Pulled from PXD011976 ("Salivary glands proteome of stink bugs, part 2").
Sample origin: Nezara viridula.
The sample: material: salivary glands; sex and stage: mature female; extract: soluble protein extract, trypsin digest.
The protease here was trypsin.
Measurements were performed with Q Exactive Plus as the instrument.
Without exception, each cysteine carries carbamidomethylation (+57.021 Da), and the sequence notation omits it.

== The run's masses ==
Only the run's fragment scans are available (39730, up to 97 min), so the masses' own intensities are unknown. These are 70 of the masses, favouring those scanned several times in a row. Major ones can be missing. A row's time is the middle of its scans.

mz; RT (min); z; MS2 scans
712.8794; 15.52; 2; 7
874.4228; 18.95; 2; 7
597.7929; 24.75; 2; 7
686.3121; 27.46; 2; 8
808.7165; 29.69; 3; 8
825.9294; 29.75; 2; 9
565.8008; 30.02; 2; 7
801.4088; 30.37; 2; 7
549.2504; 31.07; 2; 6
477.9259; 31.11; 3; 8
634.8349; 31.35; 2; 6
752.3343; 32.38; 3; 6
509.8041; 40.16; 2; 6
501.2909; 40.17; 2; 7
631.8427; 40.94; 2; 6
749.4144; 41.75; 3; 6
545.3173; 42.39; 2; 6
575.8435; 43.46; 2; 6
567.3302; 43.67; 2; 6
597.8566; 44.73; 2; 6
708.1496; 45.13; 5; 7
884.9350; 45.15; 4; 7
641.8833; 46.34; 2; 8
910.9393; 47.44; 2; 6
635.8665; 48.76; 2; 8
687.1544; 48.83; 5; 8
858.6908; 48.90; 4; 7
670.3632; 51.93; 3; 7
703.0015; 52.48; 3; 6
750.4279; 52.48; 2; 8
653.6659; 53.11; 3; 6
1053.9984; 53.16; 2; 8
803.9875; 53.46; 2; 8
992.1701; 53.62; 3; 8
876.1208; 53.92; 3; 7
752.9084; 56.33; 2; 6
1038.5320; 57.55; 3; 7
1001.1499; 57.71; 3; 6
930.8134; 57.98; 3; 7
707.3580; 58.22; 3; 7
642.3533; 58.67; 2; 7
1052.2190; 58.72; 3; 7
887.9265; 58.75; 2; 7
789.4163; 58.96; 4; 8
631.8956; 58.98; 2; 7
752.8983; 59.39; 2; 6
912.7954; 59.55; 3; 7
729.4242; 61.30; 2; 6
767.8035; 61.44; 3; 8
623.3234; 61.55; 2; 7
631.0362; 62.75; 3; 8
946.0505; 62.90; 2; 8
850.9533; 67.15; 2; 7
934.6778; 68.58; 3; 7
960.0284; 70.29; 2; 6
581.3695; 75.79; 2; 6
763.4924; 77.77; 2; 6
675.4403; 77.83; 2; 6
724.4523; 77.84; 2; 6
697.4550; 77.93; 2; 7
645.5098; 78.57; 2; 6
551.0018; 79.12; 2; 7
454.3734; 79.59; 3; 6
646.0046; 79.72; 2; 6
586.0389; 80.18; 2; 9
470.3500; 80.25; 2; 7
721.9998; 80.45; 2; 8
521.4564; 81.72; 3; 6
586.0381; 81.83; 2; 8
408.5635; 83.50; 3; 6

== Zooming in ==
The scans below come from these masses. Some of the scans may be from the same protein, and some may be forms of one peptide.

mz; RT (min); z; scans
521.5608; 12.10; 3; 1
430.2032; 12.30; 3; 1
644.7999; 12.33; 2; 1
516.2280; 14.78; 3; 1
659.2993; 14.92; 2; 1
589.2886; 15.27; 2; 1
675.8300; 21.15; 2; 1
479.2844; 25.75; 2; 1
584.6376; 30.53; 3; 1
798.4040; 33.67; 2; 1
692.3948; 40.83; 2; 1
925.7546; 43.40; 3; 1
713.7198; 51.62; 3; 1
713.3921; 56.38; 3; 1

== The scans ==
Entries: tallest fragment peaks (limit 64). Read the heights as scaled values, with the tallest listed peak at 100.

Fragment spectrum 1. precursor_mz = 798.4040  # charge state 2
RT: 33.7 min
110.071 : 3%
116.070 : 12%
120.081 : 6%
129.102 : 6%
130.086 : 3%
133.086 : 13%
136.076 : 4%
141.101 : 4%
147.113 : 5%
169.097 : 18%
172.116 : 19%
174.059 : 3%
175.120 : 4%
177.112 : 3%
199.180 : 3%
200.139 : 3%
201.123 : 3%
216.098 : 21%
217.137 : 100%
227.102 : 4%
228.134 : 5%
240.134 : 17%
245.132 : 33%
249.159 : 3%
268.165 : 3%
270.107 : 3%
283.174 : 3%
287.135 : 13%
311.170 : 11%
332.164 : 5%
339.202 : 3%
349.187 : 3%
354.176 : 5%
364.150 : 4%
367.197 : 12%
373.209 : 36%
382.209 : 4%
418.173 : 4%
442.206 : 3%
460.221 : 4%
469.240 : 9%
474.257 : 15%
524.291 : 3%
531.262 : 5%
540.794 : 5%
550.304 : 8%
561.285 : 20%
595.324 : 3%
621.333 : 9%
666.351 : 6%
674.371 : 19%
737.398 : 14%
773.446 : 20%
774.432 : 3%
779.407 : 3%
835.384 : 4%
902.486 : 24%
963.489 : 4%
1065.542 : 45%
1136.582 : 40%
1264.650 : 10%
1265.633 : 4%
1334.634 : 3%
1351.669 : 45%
Peak assignments: 129.10 = y1-H2O, 130.09 = y1-NH3, 136.08 = imm Y, 147.11 = y1, 201.12 = int. IS, 216.10 = int. SQ, 217.14 = a2, 227.10 = int. PE, 245.13 = b2, 287.14 = int. SQA, 332.16 = b3, 364.15 = int. AYE, 373.21 = y3, 442.21 = b4-H2O, 460.22 = b4, 474.26 = y4, 531.26 = b5, 561.29 = y5, 674.37 = y6, 773.45 = y7, 902.49 = y8, 1065.54 = y9, 1136.58 = y10, 1264.65 = y11, 1334.63 = y12-NH3, 1351.67 = y12
Candidate sequences:
  MISQAYEVLSTPEK [0.99]
From: Uncharacterized protein (NEZAVI_LOCUS12513, A0A9P0HL59)

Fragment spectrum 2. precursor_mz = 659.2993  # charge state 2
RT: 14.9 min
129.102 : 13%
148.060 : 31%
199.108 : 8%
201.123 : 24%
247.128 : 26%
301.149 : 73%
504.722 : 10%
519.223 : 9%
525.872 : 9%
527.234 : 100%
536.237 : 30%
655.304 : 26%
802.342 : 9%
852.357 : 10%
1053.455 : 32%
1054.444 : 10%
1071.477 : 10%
Peak assignments: none made
Candidate sequences: unassigned

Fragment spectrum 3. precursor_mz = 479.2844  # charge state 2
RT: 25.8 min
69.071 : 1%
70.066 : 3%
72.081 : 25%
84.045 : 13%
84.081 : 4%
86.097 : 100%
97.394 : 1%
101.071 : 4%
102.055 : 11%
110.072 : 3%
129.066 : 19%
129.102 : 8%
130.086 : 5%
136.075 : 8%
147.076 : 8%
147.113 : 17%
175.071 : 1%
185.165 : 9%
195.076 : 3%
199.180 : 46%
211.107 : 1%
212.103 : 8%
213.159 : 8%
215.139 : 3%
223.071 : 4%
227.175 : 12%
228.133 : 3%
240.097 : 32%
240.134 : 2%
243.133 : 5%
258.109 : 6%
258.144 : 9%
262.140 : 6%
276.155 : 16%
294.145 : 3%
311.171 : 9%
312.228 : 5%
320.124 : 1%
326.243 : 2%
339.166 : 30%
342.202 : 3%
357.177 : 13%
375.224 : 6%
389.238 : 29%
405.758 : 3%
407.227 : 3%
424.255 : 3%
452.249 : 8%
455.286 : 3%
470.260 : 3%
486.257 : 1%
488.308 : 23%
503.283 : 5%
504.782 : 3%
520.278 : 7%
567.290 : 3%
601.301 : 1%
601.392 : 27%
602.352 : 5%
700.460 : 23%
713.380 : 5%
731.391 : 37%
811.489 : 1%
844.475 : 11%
Peak assignments: 72.08 = imm V, 84.05 = imm E-H2O, 84.08 = imm K-NH3, 86.10 = imm L/I, 101.07 = imm Q, 102.06 = imm E, 129.10 = y1-H2O, 130.09 = y1-NH3, 147.11 = y1, 199.18 = a2, 215.14 = int. IE-CO, 227.18 = b2, 228.13 = int. VQ, 243.13 = int. IE, 262.14 = y2, 342.20 = int. IEV, 375.22 = y3, 455.29 = b4, 486.26 = y4-NH3, 503.28 = y4, 602.35 = y5, 713.38 = y6-H2O, 731.39 = y6, 844.48 = y7
Candidate sequences:
  IIEVQIDK [0.99]
From: Uncharacterized protein (NEZAVI_LOCUS12513, A0A9P0HL59)
Another precursor seems to contribute: EQVLVLEK/2 at m/z 479.28, with 258.11 = b2, 276.16 = y2, 357.18 = b3, 389.24 = y3, 470.26 = b4, 488.31 = y4, 601.39 = y5, 700.46 = y6

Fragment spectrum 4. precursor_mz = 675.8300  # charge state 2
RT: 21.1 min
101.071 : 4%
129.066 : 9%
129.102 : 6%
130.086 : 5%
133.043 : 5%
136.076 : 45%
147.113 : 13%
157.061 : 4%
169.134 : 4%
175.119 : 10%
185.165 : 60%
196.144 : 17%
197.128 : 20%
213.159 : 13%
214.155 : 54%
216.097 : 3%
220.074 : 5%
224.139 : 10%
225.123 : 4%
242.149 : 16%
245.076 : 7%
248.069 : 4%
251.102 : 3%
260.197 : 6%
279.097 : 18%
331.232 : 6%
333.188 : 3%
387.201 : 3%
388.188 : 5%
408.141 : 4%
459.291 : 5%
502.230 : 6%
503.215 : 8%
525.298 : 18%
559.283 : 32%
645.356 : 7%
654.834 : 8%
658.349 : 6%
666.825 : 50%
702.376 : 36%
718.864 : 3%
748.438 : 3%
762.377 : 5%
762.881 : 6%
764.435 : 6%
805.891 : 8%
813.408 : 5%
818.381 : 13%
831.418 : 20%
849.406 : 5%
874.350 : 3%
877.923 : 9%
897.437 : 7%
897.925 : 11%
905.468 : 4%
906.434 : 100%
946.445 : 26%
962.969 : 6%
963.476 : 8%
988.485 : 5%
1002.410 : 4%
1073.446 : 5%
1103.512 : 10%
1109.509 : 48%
Peak assignments: 101.07 = a1, 129.10 = y1-H2O, 130.09 = y1-NH3, 136.08 = imm Y, 147.11 = y1, 214.16 = a2, 224.14 = b2-H2O, 225.12 = b2-NH3, 242.15 = b2, 245.08 = int. DE, 251.10 = int. YD-CO, 260.20 = y2, 279.10 = int. YD, 331.23 = y3, 387.20 = b3-H2O, 388.19 = b3-NH3, 408.14 = int. YDE, 459.29 = y4, 502.23 = b4-H2O, 503.22 = b4-NH3, 645.36 = y6, 666.83 = p-H2O 2+, 702.38 = y7, 813.41 = y8-H2O, 831.42 = y8, 874.35 = b8-H2O, 946.45 = y9, 1002.41 = b9-H2O, 1073.45 = b10-H2O, 1109.51 = y10
Candidate sequences:
  QIYDEGGEQALK [0.99]
From: Uncharacterized protein (NEZAVI_LOCUS12513, A0A9P0HL59)

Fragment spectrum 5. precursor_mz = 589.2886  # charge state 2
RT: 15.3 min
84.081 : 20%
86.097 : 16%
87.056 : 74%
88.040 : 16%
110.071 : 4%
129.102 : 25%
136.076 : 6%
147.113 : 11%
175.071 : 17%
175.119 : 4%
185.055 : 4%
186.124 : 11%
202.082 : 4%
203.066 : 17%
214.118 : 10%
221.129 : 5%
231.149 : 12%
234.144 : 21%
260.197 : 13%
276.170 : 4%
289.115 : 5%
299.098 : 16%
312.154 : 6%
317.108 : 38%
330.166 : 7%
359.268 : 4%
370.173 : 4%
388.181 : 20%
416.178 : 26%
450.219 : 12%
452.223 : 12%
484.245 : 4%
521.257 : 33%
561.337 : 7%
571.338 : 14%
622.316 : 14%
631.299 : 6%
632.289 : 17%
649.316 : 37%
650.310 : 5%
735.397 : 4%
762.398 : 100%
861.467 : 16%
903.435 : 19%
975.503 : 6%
Peak assignments: 84.08 = imm K-NH3, 86.10 = imm L/I, 87.06 = imm N, 88.04 = a1, 129.10 = y1-H2O, 147.11 = y1, 175.07 = a2, 185.06 = b2-H2O, 186.12 = int. NV-CO, 202.08 = int. SN, 203.07 = b2, 214.12 = int. NV, 234.14 = y2, 289.12 = a3, 299.10 = b3-H2O, 317.11 = b3, 388.18 = a4, 416.18 = b4, 450.22 = y4, 521.26 = y5, 631.30 = y6-H2O, 632.29 = y6-NH3, 649.32 = y6, 762.40 = y7, 861.47 = y8, 975.50 = y9
Candidate sequences:
  DSNVIQASESK [0.99]
From: Protein phosphatase 1 regulatory subunit 16A (NEZAVI_LOCUS8672, A0A9P0MQD7)

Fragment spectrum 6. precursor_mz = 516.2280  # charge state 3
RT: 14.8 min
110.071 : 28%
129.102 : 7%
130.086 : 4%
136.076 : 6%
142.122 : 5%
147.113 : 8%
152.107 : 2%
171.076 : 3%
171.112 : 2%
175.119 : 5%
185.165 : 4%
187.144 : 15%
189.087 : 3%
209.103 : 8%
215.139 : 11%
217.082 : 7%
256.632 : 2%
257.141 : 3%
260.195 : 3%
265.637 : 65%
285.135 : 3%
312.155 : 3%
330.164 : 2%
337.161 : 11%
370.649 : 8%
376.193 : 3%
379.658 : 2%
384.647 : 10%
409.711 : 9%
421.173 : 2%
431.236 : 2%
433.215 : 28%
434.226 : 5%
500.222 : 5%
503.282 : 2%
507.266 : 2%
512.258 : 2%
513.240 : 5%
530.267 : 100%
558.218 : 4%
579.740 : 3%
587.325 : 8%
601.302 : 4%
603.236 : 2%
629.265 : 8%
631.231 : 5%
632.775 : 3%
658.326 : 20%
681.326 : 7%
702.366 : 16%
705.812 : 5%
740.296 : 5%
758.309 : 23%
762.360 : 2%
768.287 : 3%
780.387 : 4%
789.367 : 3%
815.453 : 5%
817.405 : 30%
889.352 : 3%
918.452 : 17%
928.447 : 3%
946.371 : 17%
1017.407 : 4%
Peak assignments: 110.07 = imm H, 136.08 = imm Y, 175.12 = y1, 209.10 = b2, 256.63 = y5-H2O 2+, 265.64 = y5 2+, 337.16 = b3, 370.65 = b6-H2O 2+, 376.19 = y3, 379.66 = b6 2+, 421.17 = int. QYE, 433.22 = y4, 500.22 = b4, 512.26 = y5-H2O, 513.24 = y5-NH3, 530.27 = y5, 601.30 = y6, 629.27 = b5, 658.33 = y7, 740.30 = b6-H2O, 758.31 = b6, 789.37 = y8, 889.35 = b7, 946.37 = b8, 1017.41 = b9
Candidate sequences:
  AHQYEEMGAPGSNR [0.99]
From: Uncharacterized protein (NEZAVI_LOCUS12513, A0A9P0HL59)

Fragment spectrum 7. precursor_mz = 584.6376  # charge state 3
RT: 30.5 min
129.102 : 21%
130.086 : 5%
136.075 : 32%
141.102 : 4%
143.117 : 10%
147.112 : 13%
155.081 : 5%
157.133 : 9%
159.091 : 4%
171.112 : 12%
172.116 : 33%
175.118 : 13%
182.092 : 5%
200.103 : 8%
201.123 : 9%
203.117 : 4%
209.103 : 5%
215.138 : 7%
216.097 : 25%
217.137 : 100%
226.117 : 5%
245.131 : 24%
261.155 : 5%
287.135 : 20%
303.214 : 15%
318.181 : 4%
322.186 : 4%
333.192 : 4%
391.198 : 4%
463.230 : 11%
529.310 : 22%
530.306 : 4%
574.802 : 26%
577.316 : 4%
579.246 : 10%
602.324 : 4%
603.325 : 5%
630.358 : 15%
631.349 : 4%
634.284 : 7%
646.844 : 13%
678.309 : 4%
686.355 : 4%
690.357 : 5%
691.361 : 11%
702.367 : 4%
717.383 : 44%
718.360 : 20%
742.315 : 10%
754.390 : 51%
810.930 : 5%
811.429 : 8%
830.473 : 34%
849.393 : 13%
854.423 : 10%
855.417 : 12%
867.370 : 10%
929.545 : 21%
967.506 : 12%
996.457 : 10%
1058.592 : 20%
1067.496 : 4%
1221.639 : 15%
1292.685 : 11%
Relative to scan 1, this peptide measures about 156.10 Da heavier. Shared peaks include scan 1's b2. Moved by the same mass: that scan's y1 to 303.21 (y2 here), y3 to 529.31 (y4 here), y4 to 630.36 (y5 here), y5 to 717.38 (y6 here), y6 to 830.47 (y7 here).
Peak assignments: 136.08 = imm Y, 175.12 = y1, 200.10 = int. QA, 201.12 = int. IS, 216.10 = int. SQ, 217.14 = a2, 245.13 = b2, 287.14 = int. SQA, 303.21 = y2, 529.31 = y4, 602.32 = y10-H2O 2+, 630.36 = y5, 646.84 = y11 2+, 702.37 = y12-NH3 2+, 717.38 = y6, 754.39 = y13 2+, 810.93 = y14 2+, 811.43 = y14 2+ isotope, 830.47 = y7, 929.55 = y8, 1058.59 = y9, 1221.64 = y10, 1292.69 = y11
Candidate sequences:
  MISQAYEVLSTPEKR [0.99]
From: Uncharacterized protein (NEZAVI_LOCUS12513, A0A9P0HL59)

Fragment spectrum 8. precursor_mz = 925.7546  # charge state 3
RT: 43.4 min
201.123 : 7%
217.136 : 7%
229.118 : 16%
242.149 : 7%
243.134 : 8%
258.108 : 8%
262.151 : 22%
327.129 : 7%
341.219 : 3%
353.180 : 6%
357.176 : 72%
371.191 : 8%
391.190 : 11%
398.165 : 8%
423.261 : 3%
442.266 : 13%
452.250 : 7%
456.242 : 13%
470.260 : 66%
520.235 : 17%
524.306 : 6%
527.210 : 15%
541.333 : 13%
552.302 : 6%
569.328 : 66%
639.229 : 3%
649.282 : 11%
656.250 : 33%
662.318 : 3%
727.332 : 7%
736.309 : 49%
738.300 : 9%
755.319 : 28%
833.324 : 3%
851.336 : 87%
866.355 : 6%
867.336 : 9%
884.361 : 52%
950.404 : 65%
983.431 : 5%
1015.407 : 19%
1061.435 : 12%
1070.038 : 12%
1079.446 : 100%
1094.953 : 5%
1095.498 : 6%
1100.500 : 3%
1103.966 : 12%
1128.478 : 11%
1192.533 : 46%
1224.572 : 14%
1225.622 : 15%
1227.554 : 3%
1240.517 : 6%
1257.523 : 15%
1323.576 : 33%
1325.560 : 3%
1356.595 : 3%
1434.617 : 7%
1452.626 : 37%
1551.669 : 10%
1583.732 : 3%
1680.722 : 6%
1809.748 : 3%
Peak assignments: 201.12 = a2, 229.12 = b2, 242.15 = int. QI, 243.13 = int. IE, 258.11 = int. EQ, 262.15 = y2, 327.13 = int. PDN, 341.22 = int. QIV, 353.18 = int. EQI-H2O, 357.18 = b3, 371.19 = int. EQI, 391.19 = y3, 398.17 = int. PDNA, 442.27 = a4, 452.25 = b4-H2O, 470.26 = b4, 520.24 = y4, 527.21 = int. PDNAE, 541.33 = a5, 552.30 = b5-NH3, 569.33 = b5, 649.28 = y5, 656.25 = int. PDNAEE, 736.31 = y6, 833.32 = y7-H2O, 851.34 = y7, 950.40 = y8, 1061.44 = y9-H2O, 1079.45 = y9, 1094.95 = y19-H2O 2+, 1103.97 = y19 2+, 1192.53 = y10, 1224.57 = b11, 1323.58 = y11, 1452.63 = y12, 1551.67 = y13, 1583.73 = b14, 1680.72 = y14
Candidate sequences:
  VEQIVPDNAEEVEMIEVDSEEESR [0.99]
From: Uncharacterized protein (NEZAVI_LOCUS12513, A0A9P0HL59)

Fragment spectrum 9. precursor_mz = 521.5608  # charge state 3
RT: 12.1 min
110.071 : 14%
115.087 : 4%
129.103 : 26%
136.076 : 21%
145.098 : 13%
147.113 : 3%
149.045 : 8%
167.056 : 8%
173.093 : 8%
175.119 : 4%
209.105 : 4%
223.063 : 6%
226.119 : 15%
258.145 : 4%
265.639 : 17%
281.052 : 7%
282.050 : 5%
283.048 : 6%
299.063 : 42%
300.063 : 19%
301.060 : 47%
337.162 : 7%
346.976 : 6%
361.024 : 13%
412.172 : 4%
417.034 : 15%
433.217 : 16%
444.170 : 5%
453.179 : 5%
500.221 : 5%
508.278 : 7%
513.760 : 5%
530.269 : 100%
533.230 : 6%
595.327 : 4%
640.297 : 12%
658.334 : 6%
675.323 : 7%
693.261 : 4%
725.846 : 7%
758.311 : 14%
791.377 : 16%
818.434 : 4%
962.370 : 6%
Relative to scan 6, the neutral mass is about 16.00 Da heavier. Shared peaks include that scan's b3, b4, b6, y1, y4, y5, y5 2+ and y7. Moved by the same mass: that scan's b8 to 962.37.
Peak assignments: 110.07 = imm H, 136.08 = imm Y, 175.12 = y1, 209.11 = b2, 226.12 = int. GAP, 265.64 = y5 2+, 337.16 = b3, 433.22 = y4, 444.17 = b7-H2O 2+, 453.18 = b7 2+, 500.22 = b4, 530.27 = y5, 658.33 = y7, 758.31 = b6, 962.37 = b8
Candidate sequences:
  AHQYEEM[+15.9949]GAPGSNR [0.99]
From: Uncharacterized protein (NEZAVI_LOCUS12513, A0A9P0HL59)

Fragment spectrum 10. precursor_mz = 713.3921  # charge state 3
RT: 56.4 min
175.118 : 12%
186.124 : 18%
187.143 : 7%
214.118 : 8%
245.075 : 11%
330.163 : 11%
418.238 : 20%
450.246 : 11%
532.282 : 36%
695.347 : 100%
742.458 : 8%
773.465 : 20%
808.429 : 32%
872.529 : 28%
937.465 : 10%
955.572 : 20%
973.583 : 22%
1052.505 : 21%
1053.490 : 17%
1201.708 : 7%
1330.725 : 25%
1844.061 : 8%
Peak assignments: 175.12 = y1, 186.12 = a2, 214.12 = b2, 245.08 = int. DE, 330.16 = int. TLD, 418.24 = y4, 450.25 = b4, 532.28 = y5, 695.35 = y6, 773.47 = b7, 808.43 = y7, 872.53 = b8, 937.47 = y8, 955.57 = b9-H2O, 973.58 = b9, 1052.51 = y9, 1201.71 = b11, 1330.73 = b12
Candidate sequences:
  NVVHPLLVTLDELYNGSVR [0.99]
From: Uncharacterized protein (NEZAVI_LOCUS12513, A0A9P0HL59)

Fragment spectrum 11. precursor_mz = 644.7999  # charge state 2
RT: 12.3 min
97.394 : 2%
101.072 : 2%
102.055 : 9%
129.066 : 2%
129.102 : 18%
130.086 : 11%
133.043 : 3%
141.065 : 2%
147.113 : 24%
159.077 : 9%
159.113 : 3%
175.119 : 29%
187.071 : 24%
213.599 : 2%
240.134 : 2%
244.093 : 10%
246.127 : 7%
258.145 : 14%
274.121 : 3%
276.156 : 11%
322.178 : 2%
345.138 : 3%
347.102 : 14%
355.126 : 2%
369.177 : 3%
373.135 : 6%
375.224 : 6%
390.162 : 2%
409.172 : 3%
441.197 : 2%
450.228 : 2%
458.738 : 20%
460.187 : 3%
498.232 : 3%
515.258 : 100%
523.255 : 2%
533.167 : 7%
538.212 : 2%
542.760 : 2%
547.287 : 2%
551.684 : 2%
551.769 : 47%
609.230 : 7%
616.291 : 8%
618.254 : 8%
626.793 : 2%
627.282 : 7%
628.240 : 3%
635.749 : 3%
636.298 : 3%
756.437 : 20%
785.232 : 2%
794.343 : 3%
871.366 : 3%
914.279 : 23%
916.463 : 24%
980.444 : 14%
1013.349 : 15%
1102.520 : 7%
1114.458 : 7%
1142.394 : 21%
Peak assignments: 101.07 = imm Q, 102.06 = imm E, 133.04 = imm C(cam), 159.08 = a2, 175.12 = y1, 187.07 = b2, 244.09 = b3, 246.13 = int. CI-CO, 274.12 = int. CI, 322.18 = y5 2+, 345.14 = a4, 347.10 = int. GEC, 355.13 = b4-H2O, 373.14 = b4, 450.23 = y7-NH3 2+, 458.74 = y7 2+, 460.19 = int. GECI, 498.23 = y4-NH3, 515.26 = y4, 523.26 = y8 2+, 533.17 = b5, 542.76 = y9-H2O 2+, 551.77 = y9 2+, 616.29 = y10 2+, 628.24 = b6-H2O, 756.44 = y6, 916.46 = y7
Candidate sequences:
  GEGECIKPQDR [0.99]
From: Uncharacterized protein (NEZAVI_LOCUS12513, A0A9P0HL59)

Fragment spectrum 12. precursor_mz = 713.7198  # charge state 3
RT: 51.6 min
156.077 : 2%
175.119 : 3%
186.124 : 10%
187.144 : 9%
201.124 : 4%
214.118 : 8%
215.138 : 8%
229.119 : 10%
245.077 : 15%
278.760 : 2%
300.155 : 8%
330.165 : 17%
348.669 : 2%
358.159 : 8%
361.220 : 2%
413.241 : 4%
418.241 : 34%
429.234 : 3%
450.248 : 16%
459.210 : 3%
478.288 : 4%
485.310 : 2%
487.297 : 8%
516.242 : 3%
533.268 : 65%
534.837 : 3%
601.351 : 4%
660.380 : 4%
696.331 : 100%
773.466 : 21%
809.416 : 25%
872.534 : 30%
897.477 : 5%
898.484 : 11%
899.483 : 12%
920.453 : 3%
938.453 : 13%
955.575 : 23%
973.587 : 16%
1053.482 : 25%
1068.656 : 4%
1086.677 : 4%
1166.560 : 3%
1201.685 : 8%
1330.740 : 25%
Against scan 10, the neutral mass is about 0.98 Da heavier. Shared peaks include that scan's b4, b7, b8, b9, b11, b12, y1 and y4. Moved by the same mass: that scan's y5 to 533.27, y6 to 696.33, y7 to 809.42, y8 to 938.45, y9 to 1053.48.
Peak assignments: 175.12 = y1, 186.12 = a2, 187.14 = int. TL-CO, 201.12 = int. VT, 214.12 = b2, 215.14 = int. TL, 229.12 = int. LD, 245.08 = int. DE, 330.17 = int. TLD, 348.67 = y6 2+, 358.16 = int. LDE, 361.22 = y3, 418.24 = y4, 429.23 = int. VTLD, 450.25 = b4, 459.21 = int. TLDE, 478.29 = b9-H2O 2+, 487.30 = b9 2+, 516.24 = y5-NH3, 533.27 = y5, 534.84 = b10-H2O 2+, 601.35 = b11 2+, 660.38 = b6, 696.33 = y6, 773.47 = b7, 809.42 = y7, 872.53 = b8, 920.45 = y8-H2O, 938.45 = y8, 955.58 = b9-H2O, 973.59 = b9, 1053.48 = y9, 1068.66 = b10-H2O, 1086.68 = b10, 1166.56 = y10, 1201.69 = b11, 1330.74 = b12
Candidate sequences:
  NVVHPLLVTLDELYN[+0.9840]GSVR [0.99]
From: Uncharacterized protein (NEZAVI_LOCUS12513, A0A9P0HL59)

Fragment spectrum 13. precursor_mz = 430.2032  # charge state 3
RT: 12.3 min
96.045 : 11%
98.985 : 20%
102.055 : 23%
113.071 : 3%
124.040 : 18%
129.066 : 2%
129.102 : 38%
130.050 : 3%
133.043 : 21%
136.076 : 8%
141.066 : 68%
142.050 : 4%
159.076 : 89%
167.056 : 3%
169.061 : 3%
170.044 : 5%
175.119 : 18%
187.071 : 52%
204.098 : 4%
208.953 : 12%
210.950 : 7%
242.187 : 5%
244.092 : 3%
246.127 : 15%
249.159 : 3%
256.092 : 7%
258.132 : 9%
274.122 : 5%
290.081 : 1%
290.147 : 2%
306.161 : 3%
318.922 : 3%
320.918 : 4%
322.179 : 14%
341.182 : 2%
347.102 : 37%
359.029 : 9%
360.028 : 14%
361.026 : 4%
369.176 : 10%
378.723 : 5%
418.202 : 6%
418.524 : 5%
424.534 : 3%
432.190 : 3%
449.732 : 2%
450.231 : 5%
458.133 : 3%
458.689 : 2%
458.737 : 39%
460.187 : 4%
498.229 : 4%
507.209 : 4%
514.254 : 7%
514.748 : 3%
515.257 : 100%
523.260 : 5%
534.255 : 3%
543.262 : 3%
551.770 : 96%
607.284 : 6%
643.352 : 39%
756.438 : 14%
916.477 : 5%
The same neutral mass as scan 11, at another charge and at about the same time. Shared peaks include that scan's y1, y4, y5 2+, y6, y7, y7 2+, y8 2+ and y9 2+.
Peak assignments: 102.06 = imm E, 133.04 = imm C(cam), 159.08 = a2, 169.06 = b2-H2O, 175.12 = y1, 187.07 = b2, 242.19 = int. IK, 244.09 = b3, 246.13 = int. CI-CO, 258.13 = y4 2+, 274.12 = int. CI, 290.08 = int. EC, 290.15 = y2, 322.18 = y5 2+, 347.10 = int. GEC, 378.72 = y6 2+, 418.20 = y3, 449.73 = y7-H2O 2+, 458.74 = y7 2+, 460.19 = int. GECI, 498.23 = y4-NH3, 514.25 = y8-H2O 2+, 514.75 = y8-NH3 2+, 515.26 = y4, 523.26 = y8 2+, 543.26 = y9-NH3 2+, 551.77 = y9 2+, 607.28 = y10-H2O 2+, 643.35 = y5, 756.44 = y6, 916.48 = y7
Candidate sequences:
  GEGECIKPQDR [0.99]
From: Uncharacterized protein (NEZAVI_LOCUS12513, A0A9P0HL59)

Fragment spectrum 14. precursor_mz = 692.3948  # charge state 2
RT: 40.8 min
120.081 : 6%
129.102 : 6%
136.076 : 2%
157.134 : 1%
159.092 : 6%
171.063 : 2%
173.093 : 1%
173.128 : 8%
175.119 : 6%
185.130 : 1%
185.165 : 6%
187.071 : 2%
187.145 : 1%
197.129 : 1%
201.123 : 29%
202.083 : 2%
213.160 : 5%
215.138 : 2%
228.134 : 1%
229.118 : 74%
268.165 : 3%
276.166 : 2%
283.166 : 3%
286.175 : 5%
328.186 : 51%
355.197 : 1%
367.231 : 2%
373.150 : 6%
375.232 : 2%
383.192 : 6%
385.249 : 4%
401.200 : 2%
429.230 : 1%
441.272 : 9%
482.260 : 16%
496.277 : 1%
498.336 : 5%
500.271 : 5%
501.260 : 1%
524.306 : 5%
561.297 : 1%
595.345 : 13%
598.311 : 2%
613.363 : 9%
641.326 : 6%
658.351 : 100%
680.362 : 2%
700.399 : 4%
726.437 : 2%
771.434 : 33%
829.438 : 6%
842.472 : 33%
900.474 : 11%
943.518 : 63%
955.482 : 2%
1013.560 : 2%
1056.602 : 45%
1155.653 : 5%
Peak assignments: 157.13 = int. AI-CO, 173.09 = int. TA, 175.12 = y1, 185.13 = int. AI, 185.17 = int. LV-CO, 187.15 = int. IT-CO, 197.13 = int. IT-H2O, 201.12 = a2, 213.16 = int. LV, 215.14 = int. IT, 229.12 = b2, 268.17 = int. IPG, 276.17 = y2, 286.18 = int. ITA, 328.19 = b3, 375.23 = y3, 383.19 = int. PGEV, 441.27 = b4, 524.31 = b5-H2O, 561.30 = y5, 595.35 = b6-H2O, 641.33 = y6-NH3, 658.35 = y6, 726.44 = b7, 771.43 = y7, 842.47 = y8, 943.52 = y9, 1056.60 = y10
Candidate sequences:
  DLVITAIPGEVTR [0.99]
From: Uncharacterized protein (NEZAVI_LOCUS12513, A0A9P0HL59)
Another precursor seems to contribute: GEWIAESDLPIR/2 at m/z 693.36, with 187.07 = b2, 373.15 = b3, 498.34 = y4, 613.36 = y5, 700.40 = y6, 829.44 = y7, 900.47 = y8, 1013.56 = y9

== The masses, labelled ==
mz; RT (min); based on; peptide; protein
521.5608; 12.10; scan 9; AHQYEEM[+15.9949]GAPGSNR; Uncharacterized protein (A0A9P0HL59)
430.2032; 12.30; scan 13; GEGECIKPQDR; Uncharacterized protein (A0A9P0HL59)
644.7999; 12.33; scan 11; GEGECIKPQDR; Uncharacterized protein (A0A9P0HL59)
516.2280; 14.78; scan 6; AHQYEEMGAPGSNR; Uncharacterized protein (A0A9P0HL59)
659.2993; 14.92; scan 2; no label; -
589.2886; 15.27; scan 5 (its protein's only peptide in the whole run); DSNVIQASESK; Protein phosphatase 1 regulatory subunit 16A (A0A9P0MQD7) (rests on one peptide)
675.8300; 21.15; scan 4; QIYDEGGEQALK; Uncharacterized protein (A0A9P0HL59)
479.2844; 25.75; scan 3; IIEVQIDK; Uncharacterized protein (A0A9P0HL59)
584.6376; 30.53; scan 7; MISQAYEVLSTPEKR; Uncharacterized protein (A0A9P0HL59)
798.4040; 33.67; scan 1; MISQAYEVLSTPEK; Uncharacterized protein (A0A9P0HL59)
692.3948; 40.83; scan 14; DLVITAIPGEVTR; Uncharacterized protein (A0A9P0HL59)
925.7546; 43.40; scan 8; VEQIVPDNAEEVEMIEVDSEEESR; Uncharacterized protein (A0A9P0HL59)
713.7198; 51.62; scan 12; NVVHPLLVTLDELYN[+0.9840]GSVR; Uncharacterized protein (A0A9P0HL59)
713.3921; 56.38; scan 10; NVVHPLLVTLDELYNGSVR; Uncharacterized protein (A0A9P0HL59)

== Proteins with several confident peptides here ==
- Scans 1, 3, 4, 6, 7, 8, 9, 10, 11, 12, 13 and 14: 9 peptides of Uncharacterized protein (NEZAVI_LOCUS12513, A0A9P0HL59). These scans cover residues 47-73, 112-130, 188-198, 213-220, 290-302, 354-377 and 382-395 of its 401 residues.